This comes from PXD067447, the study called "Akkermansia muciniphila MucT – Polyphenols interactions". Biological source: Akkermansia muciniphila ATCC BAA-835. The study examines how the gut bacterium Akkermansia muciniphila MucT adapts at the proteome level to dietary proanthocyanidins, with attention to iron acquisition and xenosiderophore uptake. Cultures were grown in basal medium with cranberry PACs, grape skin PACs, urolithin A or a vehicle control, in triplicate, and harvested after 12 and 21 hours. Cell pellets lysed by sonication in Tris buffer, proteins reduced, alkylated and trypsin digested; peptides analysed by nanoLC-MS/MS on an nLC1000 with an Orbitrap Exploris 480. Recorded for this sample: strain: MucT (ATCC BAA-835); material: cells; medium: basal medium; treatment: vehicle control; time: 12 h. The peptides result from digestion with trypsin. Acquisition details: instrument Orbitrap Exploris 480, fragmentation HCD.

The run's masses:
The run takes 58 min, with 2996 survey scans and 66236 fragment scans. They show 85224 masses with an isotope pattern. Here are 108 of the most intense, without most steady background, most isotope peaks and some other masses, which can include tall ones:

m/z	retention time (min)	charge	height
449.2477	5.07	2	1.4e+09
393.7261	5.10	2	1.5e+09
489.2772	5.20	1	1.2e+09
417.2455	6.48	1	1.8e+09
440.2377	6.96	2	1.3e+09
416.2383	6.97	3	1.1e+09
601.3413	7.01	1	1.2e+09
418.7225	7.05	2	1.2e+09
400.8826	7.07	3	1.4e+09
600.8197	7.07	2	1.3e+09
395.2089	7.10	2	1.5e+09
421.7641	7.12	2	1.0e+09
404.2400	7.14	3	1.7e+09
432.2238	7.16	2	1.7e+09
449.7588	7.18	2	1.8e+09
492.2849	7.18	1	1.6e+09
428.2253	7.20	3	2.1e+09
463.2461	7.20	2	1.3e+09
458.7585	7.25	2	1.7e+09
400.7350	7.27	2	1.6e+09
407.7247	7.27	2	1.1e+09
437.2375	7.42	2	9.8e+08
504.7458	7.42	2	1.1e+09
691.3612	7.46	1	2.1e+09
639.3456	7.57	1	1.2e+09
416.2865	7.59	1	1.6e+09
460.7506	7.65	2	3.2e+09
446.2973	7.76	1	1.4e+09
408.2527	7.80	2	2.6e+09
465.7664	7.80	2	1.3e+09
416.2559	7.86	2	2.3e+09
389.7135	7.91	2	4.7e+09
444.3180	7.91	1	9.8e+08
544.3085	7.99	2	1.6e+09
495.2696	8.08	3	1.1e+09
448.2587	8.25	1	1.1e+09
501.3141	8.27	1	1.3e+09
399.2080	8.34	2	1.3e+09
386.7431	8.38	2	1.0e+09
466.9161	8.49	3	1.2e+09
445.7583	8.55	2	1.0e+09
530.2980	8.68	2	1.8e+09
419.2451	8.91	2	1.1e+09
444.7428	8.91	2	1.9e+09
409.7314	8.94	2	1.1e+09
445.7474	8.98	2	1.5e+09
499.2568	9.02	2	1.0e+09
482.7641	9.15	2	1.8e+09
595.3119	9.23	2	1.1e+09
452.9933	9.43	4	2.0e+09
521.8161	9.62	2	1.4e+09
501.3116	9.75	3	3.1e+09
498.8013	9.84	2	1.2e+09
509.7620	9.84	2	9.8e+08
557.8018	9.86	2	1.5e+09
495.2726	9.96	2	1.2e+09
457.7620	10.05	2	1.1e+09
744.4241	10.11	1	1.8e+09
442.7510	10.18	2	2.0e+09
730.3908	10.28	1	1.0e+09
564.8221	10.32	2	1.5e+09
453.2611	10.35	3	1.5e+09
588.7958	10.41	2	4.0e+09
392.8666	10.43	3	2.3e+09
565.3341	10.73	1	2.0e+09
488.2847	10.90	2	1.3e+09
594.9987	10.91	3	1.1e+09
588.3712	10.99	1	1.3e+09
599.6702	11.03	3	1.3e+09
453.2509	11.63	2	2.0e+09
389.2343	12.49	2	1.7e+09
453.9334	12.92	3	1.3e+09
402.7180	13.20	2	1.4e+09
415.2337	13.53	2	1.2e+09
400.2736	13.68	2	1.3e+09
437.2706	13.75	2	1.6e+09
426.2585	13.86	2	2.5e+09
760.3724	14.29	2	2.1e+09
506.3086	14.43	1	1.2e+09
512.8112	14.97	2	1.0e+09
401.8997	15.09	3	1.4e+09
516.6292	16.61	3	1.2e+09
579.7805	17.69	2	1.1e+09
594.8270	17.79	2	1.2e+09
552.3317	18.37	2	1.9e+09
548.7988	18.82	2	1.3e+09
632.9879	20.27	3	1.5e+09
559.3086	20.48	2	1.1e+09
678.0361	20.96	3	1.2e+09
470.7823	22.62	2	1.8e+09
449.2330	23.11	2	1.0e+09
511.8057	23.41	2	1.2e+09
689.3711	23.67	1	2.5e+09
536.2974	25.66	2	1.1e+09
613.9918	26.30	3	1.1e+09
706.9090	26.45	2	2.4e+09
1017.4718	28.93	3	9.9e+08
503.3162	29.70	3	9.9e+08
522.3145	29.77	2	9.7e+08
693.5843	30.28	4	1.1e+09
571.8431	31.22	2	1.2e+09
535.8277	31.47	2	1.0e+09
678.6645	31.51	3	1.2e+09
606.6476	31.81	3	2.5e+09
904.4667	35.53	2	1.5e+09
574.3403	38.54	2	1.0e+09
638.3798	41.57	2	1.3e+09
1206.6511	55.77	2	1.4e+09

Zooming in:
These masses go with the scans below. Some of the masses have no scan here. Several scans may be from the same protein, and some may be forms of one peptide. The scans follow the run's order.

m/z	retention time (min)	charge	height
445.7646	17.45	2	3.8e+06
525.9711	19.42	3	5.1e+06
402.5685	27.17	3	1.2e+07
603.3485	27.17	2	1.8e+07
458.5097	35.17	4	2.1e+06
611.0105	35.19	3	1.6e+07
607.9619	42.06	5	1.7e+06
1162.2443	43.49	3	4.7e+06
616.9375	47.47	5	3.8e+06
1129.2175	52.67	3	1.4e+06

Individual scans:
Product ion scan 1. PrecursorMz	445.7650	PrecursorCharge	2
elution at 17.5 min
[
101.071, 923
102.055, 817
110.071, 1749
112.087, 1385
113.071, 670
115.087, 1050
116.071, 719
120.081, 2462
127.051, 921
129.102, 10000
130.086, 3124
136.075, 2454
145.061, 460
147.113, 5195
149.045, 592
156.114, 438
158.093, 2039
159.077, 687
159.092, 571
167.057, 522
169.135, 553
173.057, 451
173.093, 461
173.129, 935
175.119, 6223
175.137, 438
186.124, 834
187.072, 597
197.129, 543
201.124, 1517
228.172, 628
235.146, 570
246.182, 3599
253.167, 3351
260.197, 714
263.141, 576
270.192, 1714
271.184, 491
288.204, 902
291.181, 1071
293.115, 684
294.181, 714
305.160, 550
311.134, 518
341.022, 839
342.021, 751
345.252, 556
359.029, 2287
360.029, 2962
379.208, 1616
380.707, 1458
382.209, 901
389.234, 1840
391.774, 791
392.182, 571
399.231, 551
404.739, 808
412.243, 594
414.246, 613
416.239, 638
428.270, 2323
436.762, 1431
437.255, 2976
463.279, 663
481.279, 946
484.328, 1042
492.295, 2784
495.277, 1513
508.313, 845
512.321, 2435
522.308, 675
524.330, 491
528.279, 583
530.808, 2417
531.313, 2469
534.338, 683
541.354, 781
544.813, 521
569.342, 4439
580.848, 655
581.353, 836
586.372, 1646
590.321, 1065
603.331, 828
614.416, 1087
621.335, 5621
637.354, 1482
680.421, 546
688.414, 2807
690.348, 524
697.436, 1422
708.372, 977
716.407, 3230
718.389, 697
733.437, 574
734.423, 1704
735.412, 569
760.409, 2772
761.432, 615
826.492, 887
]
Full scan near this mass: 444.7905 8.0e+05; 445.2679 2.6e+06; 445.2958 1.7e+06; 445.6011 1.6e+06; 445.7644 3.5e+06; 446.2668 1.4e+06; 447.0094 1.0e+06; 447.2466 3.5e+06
Peak labels: 175.119: y1; 379.208: y3; 492.295: y4; 621.335: y5; 270.192: b2; 399.231: b3; 512.321: b4; 569.342: b5; 716.407: b6; 158.093: y1-NH3; 305.160: y2-NH3; 603.331: y5-H2O; 760.409: y6-NH3; 380.707: y6-NH3^2; 253.167: b2-NH3; 382.209: b3-NH3; 688.414: a6; 436.762: parent-H2O^2; 437.255: parent-NH3^2; 102.055: immonium E; 112.087: immonium R-NH3; 120.081: immonium F
Candidate: LRELGFR 99%
Source protein: ExsB family protein (Amuc_1595, B2ULM8)

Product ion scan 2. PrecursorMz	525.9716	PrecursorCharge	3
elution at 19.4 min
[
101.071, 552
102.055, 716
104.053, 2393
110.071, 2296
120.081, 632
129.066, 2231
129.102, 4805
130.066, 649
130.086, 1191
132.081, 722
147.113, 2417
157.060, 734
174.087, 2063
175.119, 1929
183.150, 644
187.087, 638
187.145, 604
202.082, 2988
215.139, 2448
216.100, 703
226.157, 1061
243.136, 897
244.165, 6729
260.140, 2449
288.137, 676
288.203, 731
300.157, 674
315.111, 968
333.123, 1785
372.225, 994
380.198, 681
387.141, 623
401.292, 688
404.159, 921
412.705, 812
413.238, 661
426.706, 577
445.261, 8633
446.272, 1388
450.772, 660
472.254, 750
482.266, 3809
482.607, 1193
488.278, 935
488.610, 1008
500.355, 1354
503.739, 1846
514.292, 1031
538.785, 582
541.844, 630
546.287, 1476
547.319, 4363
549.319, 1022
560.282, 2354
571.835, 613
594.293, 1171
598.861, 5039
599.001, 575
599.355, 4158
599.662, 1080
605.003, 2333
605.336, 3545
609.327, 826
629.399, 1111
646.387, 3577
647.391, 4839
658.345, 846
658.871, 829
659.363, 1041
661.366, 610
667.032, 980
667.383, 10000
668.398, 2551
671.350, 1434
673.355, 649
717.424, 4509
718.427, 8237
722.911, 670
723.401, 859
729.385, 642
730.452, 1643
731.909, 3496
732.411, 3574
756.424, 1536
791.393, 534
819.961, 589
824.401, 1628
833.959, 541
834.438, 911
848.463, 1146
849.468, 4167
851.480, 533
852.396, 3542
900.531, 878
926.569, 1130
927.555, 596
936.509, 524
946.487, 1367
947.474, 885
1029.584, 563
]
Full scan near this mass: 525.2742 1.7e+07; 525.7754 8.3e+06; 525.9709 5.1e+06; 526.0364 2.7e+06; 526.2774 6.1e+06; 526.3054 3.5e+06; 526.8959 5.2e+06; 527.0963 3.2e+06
Peak labels: 175.119: y1; 288.203: y2; 401.292: y3; 500.355: y4; 629.399: y5; 730.452: y6; 926.569: y8; 541.844: y9^2; 598.861: y10^2; 667.383: y11^2; 445.261: y11^3; 731.909: y12^2; 488.278: y12^3; 243.136: b2; 380.198: b3; 538.785: b9^2; 658.871: y11-NH3^2; 722.911: y12-H2O^2; 723.401: y12-NH3^2; 729.385: b6-H2O; 215.139: a2; 102.055: immonium E; 110.071: immonium H; 488.610: y12^3 M+1; 732.411: y12^2 M+1
Candidate: LEHNRPVTEVLLR 99%
Source protein: ExsB family protein (Amuc_1595, B2ULM8)
Likely also present: NSMAVTALSR, charge 2, m/z 525.27; its peaks: 202.082: b2; 333.123: b3; 404.159: b4; 446.272: y4; 547.319: y5; 646.387: y6; 717.424: y7; 848.463: y8

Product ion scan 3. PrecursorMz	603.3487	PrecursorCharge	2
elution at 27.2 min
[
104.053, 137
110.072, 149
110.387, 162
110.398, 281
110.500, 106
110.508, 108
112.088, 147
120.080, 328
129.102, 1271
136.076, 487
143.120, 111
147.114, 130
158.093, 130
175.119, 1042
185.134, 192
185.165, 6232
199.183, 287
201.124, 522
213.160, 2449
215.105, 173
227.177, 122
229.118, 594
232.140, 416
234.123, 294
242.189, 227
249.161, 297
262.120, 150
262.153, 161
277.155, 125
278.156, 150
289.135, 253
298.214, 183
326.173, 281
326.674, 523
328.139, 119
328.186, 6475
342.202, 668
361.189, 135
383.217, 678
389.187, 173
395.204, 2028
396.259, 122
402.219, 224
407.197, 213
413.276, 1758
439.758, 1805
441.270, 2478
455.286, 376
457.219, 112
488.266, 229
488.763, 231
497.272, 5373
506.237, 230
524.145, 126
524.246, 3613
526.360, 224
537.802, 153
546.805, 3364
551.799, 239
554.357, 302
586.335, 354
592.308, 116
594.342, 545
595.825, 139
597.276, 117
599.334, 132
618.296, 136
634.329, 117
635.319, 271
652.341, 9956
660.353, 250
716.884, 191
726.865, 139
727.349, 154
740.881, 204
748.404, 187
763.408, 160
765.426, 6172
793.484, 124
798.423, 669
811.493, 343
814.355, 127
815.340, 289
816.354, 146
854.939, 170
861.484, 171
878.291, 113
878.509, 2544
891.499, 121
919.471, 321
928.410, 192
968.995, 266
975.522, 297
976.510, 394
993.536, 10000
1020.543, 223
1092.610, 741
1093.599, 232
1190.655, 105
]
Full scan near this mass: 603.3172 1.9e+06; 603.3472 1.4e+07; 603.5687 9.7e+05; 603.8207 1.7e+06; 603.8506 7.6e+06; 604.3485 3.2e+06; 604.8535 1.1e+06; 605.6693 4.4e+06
Peak labels: 175.119: y1; 232.140: y2; 395.204: y3; 524.246: y4; 652.341: y5; 326.674: y5^2; 765.426: y6; 383.217: y6^2; 878.509: y7; 439.758: y7^2; 993.536: y8; 497.272: y8^2; 1092.610: y9; 546.805: y9^2; 213.160: b2; 328.186: b3; 441.270: b4; 554.357: b5; 811.493: b7; 158.093: y1-NH3; 506.237: y4-H2O; 634.329: y5-H2O; 635.319: y5-NH3; 748.404: y6-NH3; 861.484: y7-NH3; 975.522: y8-H2O; 976.510: y8-NH3; 488.266: y8-H2O^2; 488.763: y8-NH3^2; 537.802: y9-H2O^2; 793.484: b7-H2O; 185.165: a2; 413.276: a4; 526.360: a5; 594.342: parent-H2O^2; 201.124: DL-CO internal; 215.105: VD internal; 227.177: LI internal; 229.118: DL internal; 342.202: DLI internal; 112.088: immonium R-NH3; 136.076: immonium Y
Candidate: LVDLIKEYGR 99%
Source protein: 4-hydroxy-3-methylbut-2-en-1-yl diphosphate synthase (flavodoxin) (ispG, B2UKT9)

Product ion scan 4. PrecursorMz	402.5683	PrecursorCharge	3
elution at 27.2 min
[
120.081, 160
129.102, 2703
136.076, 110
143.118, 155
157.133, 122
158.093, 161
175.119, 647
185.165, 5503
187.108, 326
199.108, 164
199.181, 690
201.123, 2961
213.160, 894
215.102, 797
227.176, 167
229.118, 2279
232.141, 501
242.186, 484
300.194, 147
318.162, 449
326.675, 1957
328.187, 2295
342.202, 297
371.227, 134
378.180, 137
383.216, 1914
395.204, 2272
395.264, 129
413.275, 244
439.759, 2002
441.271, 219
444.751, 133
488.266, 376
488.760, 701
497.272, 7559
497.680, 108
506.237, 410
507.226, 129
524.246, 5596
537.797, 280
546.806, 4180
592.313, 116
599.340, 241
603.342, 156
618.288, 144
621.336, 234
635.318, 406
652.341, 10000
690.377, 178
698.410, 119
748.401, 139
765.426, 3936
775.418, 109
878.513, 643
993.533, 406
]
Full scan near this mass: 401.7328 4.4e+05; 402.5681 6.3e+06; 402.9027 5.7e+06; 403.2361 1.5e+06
Same neutral mass as scan 3, at another charge and at about the same time. The peaks in common include scan 3's y5^2, y6, y6^2, y7, y7^2, y8, y8^2 and y9^2.
Peak labels: 175.119: y1; 232.141: y2; 395.204: y3; 524.246: y4; 652.341: y5; 326.675: y5^2; 765.426: y6; 383.216: y6^2; 878.513: y7; 439.759: y7^2; 993.533: y8; 497.272: y8^2; 546.806: y9^2; 213.160: b2; 328.187: b3; 441.271: b4; 158.093: y1-NH3; 378.180: y3-NH3; 506.237: y4-H2O; 635.318: y5-NH3; 318.162: y5-NH3^2; 748.401: y6-NH3; 488.266: y8-H2O^2; 488.760: y8-NH3^2; 537.797: y9-H2O^2; 185.165: a2; 300.194: a3; 413.275: a4; 187.108: VD-CO internal; 199.181: LI-CO internal; 201.123: DL-CO internal; 215.102: VD internal; 227.176: LI internal; 229.118: DL internal; 242.186: IK internal; 342.202: DLI internal; 371.227: IKE internal; 136.076: immonium Y
Candidate: LVDLIKEYGR 99%
Source protein: 4-hydroxy-3-methylbut-2-en-1-yl diphosphate synthase (flavodoxin) (ispG, B2UKT9)

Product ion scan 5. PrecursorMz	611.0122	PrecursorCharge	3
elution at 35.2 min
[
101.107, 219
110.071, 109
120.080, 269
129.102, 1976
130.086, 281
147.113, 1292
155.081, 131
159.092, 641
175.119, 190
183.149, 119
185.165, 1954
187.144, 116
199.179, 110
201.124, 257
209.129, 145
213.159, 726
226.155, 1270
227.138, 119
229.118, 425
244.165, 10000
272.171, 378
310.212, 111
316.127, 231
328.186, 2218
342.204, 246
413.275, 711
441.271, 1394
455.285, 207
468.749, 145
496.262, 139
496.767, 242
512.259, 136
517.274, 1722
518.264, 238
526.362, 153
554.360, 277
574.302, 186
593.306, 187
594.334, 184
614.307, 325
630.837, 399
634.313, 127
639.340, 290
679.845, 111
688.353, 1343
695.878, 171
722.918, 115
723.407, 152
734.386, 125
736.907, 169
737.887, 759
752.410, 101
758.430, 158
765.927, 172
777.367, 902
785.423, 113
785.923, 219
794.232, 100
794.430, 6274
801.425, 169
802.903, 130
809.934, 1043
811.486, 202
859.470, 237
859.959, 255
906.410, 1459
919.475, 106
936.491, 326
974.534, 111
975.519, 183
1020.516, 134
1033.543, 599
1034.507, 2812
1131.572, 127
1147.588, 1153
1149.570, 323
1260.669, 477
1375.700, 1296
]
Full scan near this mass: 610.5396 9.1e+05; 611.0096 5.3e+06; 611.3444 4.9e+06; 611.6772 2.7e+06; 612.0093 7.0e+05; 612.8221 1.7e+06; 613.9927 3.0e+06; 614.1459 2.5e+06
Against scan 4, this peptide measures about 625.33 Da heavier. The peaks in common include that scan's b2, b3 and b4. Shifted by that mass, divided by the ion's charge: scan 4's y3 to 1020.516 (y8 here), y4 to 1149.570 (y9 here), y5^2 to 639.340 (y10^2 here), y6^2 to 695.878 (y11^2 here), y7^2 to 752.410 (y12^2 here).
Peak labels: 147.113: y1; 244.165: y2; 1020.516: y8; 1149.570: y9; 639.340: y10^2; 695.878: y11^2; 752.410: y12^2; 809.934: y13^2; 859.470: y14^2; 213.159: b2; 328.186: b3; 441.271: b4; 554.360: b5; 811.486: b7; 594.334: b10^2; 736.907: b12^2; 794.430: b13^2; 129.102: y1-H2O; 130.086: y1-NH3; 226.155: y2-H2O; 227.138: y2-NH3; 1131.572: y9-H2O; 801.425: y13-NH3^2; 785.423: b13-H2O^2; 785.923: b13-NH3^2; 185.165: a2; 413.275: a4; 526.362: a5; 201.124: DL-CO internal; 229.118: DL internal; 342.204: DLI internal; 101.107: immonium K; 159.092: immonium W
Candidate: LVDLIKEYGRWVDPK 99%
Source protein: 4-hydroxy-3-methylbut-2-en-1-yl diphosphate synthase (flavodoxin) (ispG, B2UKT9)

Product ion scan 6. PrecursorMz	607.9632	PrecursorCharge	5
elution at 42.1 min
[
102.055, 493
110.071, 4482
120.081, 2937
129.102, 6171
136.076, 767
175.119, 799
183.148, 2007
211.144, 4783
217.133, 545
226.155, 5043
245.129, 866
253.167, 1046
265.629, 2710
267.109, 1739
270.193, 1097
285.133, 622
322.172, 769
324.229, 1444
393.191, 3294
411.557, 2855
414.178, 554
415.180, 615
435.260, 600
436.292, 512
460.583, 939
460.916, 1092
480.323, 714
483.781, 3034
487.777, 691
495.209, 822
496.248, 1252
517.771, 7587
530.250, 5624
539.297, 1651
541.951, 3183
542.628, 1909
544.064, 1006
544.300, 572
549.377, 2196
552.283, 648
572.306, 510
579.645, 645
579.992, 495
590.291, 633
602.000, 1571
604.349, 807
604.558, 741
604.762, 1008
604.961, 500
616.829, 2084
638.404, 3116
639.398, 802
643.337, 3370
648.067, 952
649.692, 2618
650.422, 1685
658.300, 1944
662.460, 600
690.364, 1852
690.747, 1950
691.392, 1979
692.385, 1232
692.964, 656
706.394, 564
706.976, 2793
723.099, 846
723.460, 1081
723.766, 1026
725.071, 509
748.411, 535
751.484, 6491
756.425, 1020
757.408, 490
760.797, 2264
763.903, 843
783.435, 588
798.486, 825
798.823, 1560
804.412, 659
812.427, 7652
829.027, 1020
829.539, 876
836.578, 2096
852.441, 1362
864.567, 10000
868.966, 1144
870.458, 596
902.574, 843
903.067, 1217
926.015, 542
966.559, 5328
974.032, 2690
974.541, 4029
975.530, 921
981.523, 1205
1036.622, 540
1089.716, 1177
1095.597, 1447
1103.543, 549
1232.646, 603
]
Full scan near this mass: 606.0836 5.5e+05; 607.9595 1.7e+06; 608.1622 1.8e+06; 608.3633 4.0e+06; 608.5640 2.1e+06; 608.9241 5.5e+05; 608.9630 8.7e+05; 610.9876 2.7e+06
Peak labels: 175.119: y1; 393.191: y3; 530.250: y4; 265.629: y4^2; 643.337: y5; 322.172: y5^2; 756.425: y6; 435.260: y7^2; 966.559: y8; 483.781: y8^2; 1095.597: y9; 1232.646: y10; 616.829: y10^2; 411.557: y10^3; 690.364: y11^2; 460.583: y11^3; 763.903: y12^2; 812.427: y13^2; 541.951: y13^3; 868.966: y14^2; 579.645: y14^3; 974.032: y16^2; 649.692: y16^3; 692.385: y17^3; 270.193: b2; 480.323: b4; 638.404: b6; 751.484: b7; 864.567: b8; 1089.716: b10; 650.422: b12^2; 706.976: b13^2; 829.027: b15^2; 902.574: b16^2; 690.747: b18^3; 723.099: b19^3; 760.797: b20^3; 798.486: b21^3; 539.297: y9-H2O^2; 253.167: b2-NH3; 604.349: parent-H2O^5; 604.558: parent-NH3^5; 183.148: PL-CO internal; 211.144: PL internal; 217.133: PF-CO internal; 226.155: PK internal; 245.129: PF internal; 267.109: HE internal; 285.133: FH internal; 324.229: ILP internal; 414.178: FHE internal; 436.292: LPKP internal; 549.377: PKPLI internal; 658.300: PFFHE internal; 102.055: immonium E; 110.071: immonium H; 120.081: immonium F; 460.916: y11^3 M+1; 604.762: parent-NH3^5 M+1; 604.961: parent-NH3^5 M+2; 798.823: b21^3 M+1; 974.541: y16^2 M+1
Candidate: LRPLTGILPKPLIPFFHEPLILHSMR 99%
Source protein: Nucleotidyl transferase (Amuc_1919, B2UNL6)

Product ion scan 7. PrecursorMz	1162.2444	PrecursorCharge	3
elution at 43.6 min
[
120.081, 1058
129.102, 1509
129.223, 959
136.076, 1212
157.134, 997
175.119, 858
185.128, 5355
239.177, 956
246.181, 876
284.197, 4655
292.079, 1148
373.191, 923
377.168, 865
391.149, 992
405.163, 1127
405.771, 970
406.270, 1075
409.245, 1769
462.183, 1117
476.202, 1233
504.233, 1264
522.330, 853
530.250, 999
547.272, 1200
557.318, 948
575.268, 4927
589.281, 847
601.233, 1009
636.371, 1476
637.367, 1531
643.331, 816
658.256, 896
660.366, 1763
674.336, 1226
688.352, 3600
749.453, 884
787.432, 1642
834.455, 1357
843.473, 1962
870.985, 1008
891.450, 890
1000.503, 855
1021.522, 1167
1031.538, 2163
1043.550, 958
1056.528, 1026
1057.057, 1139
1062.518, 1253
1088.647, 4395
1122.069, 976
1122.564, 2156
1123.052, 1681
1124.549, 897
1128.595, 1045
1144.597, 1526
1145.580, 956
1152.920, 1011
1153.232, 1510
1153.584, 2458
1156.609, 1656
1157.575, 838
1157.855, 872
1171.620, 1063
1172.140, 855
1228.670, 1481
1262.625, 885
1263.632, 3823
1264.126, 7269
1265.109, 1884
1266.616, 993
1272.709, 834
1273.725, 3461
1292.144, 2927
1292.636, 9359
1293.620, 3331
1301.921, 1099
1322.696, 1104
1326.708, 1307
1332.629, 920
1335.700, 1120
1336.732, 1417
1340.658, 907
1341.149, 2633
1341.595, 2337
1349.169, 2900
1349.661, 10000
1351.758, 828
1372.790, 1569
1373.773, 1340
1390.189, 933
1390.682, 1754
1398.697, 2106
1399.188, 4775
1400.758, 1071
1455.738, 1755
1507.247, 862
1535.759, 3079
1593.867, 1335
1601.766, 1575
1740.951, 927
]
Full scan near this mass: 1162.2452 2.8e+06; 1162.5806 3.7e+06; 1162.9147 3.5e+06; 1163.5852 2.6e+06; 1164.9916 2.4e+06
Peak labels: no assignments
Candidate: unassigned

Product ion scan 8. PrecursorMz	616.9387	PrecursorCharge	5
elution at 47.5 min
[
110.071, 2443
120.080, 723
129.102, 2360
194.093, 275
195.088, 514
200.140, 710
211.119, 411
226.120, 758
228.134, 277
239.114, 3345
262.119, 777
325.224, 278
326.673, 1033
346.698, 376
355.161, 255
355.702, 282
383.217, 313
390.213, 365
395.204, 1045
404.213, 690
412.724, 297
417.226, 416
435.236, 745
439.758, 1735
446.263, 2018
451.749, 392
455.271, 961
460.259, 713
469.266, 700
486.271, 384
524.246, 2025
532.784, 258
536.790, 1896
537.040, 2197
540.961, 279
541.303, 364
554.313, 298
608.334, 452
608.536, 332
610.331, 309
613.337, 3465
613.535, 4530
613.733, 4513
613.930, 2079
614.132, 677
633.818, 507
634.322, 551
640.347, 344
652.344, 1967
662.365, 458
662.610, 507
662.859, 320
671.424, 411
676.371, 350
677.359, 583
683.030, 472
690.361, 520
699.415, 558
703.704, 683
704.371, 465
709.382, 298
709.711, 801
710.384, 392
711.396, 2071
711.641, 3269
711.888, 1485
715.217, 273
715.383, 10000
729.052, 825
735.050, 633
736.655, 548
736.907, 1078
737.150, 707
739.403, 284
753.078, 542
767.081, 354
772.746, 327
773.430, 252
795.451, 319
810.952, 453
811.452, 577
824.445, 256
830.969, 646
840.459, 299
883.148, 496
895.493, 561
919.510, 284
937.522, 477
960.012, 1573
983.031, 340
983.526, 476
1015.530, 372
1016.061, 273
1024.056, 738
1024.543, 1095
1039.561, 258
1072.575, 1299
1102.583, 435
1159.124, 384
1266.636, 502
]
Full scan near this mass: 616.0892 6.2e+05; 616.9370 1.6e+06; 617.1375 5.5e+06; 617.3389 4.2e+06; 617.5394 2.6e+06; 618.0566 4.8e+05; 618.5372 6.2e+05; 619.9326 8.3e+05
Against scan 4, this peptide measures about 1874.97 Da heavier. The peaks in common include that scan's y3, y4, y5, y5^2, y6^2 and y7^2.
Peak labels: 395.204: y3; 524.246: y4; 652.344: y5; 326.673: y5^2; 383.217: y6^2; 439.758: y7^2; 795.451: y13^2; 830.969: y14^2; 554.313: y14^3; 895.493: y15^2; 960.012: y16^2; 640.347: y16^3; 1024.056: y17^2; 683.030: y17^3; 1072.575: y18^2; 715.383: y18^3; 753.078: y19^3; 239.114: b2; 435.236: b4; 355.702: b6^2; 824.445: b7; 412.724: b7^2; 937.522: b8; 469.266: b8^2; 735.050: b19^3; 772.746: b20^3; 634.322: y5-H2O; 736.907: y12-H2O^2; 1015.530: y17-NH3^2; 417.226: b4-H2O; 346.698: b6-H2O^2; 404.213: b7-NH3^2; 919.510: b8-H2O; 460.259: b8-H2O^2; 211.119: a2; 613.337: parent-H2O^5; 613.535: parent-NH3^5; 200.140: NI-CO internal; 226.120: PQ internal; 228.134: NI internal; 262.119: FN internal; 325.224: PVK internal; 355.161: PQE internal; 390.213: KFN internal; 699.415: PVKFNI internal; 110.071: immonium H; 120.080: immonium F; 613.733: parent-NH3^5 M+1; 613.930: parent-NH3^5 M+2; 614.132: parent-NH3^5 M+3
Candidate: HTPVKFNIPQEEAVERLVDLIKEYGR 99%
Source protein: 4-hydroxy-3-methylbut-2-en-1-yl diphosphate synthase (flavodoxin) (ispG, B2UKT9)

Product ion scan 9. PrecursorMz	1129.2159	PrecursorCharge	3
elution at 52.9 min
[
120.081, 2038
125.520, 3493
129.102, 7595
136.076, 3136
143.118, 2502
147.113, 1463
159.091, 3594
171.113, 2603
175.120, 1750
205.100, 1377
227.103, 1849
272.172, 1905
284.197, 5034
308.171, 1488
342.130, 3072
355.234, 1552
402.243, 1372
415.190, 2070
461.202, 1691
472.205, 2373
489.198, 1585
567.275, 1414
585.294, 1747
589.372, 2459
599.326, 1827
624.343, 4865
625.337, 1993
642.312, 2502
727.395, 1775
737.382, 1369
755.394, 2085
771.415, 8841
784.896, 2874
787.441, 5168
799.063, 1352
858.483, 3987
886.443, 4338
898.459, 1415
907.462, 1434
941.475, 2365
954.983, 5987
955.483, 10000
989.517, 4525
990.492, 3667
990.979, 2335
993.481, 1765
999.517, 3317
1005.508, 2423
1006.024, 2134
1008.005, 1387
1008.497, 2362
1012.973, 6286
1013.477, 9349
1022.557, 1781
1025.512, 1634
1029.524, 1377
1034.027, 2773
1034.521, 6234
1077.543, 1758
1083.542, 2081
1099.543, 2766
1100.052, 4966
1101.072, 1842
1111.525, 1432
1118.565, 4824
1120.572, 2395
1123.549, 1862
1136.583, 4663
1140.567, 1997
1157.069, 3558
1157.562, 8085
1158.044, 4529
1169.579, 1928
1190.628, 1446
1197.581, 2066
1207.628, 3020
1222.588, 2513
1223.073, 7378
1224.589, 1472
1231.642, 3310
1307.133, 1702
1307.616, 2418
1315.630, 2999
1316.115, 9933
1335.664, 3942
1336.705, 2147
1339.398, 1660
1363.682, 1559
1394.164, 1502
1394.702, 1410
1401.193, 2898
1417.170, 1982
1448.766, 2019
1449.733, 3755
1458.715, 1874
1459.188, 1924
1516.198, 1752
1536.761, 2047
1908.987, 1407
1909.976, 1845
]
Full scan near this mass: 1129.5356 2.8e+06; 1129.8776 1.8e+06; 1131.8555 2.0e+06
Peak labels: 175.120: y1; 272.172: y2; 624.343: y6; 771.415: y7; 886.443: y8; 999.517: y9; 1136.583: y10; 1207.628: y11; 1335.664: y12; 1448.766: y13; 1908.987: y17; 954.983: y17^2; 1005.508: y18^2; 1034.027: y19^2; 1099.543: y20^2; 1157.069: y21^2; 1222.588: y22^2; 1315.630: y23^2; 171.113: b2; 284.197: b3; 355.234: b4; 585.294: b6; 642.312: b7; 755.394: b8; 941.475: b9; 1307.616: b24^2; 1118.565: y10-H2O; 1025.512: y19-NH3^2; 567.275: b6-H2O; 737.382: b8-H2O; 143.118: a2; 727.395: a8; 461.202: PEAY internal; 120.081: immonium F; 136.076: immonium Y; 159.091: immonium W; 955.483: y17^2 M+1; 1034.521: y19^2 M+1; 1100.052: y20^2 M+1; 1157.562: y21^2 M+1; 1909.976: y17 M+1
Candidate: GILADDGLWMDMGTPEAYLQAHLDFPSPAPR isolated at M+1 90%
Source protein: Nucleotidyl transferase (Amuc_1919, B2UNL6)

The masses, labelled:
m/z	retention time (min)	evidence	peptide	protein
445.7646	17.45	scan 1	LRELGFR	ExsB family protein (B2ULM8)
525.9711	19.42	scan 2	LEHNRPVTEVLLR	ExsB family protein (B2ULM8)
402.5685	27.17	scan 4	LVDLIKEYGR	ispG
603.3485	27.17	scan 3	LVDLIKEYGR	ispG
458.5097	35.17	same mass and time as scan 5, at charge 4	LVDLIKEYGRWVDPK	ispG
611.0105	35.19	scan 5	LVDLIKEYGRWVDPK	ispG
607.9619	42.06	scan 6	LRPLTGILPKPLIPFFHEPLILHSMR	Nucleotidyl transferase (B2UNL6)
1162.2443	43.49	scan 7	not assigned	-
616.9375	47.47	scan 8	HTPVKFNIPQEEAVERLVDLIKEYGR	ispG
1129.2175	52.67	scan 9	GILADDGLWMDMGTPEAYLQAHLDFPSPAPR isolated at M+1	Nucleotidyl transferase (B2UNL6)

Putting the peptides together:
- Scans 1 and 2: 2 peptides of ExsB family protein (Amuc_1595, B2ULM8). These scans cover residues 183-195 and 247-253 of its 271 residues.
- Scans 3, 4, 5 and 8: 3 peptides of 4-hydroxy-3-methylbut-2-en-1-yl diphosphate synthase (flavodoxin) (ispG, B2UKT9). These scans cover residues 555-585 of its 585 residues.
- Scans 6 and 9: 2 peptides of Nucleotidyl transferase (Amuc_1919, B2UNL6). These scans cover residues 23-48 and 213-243 of its 303 residues.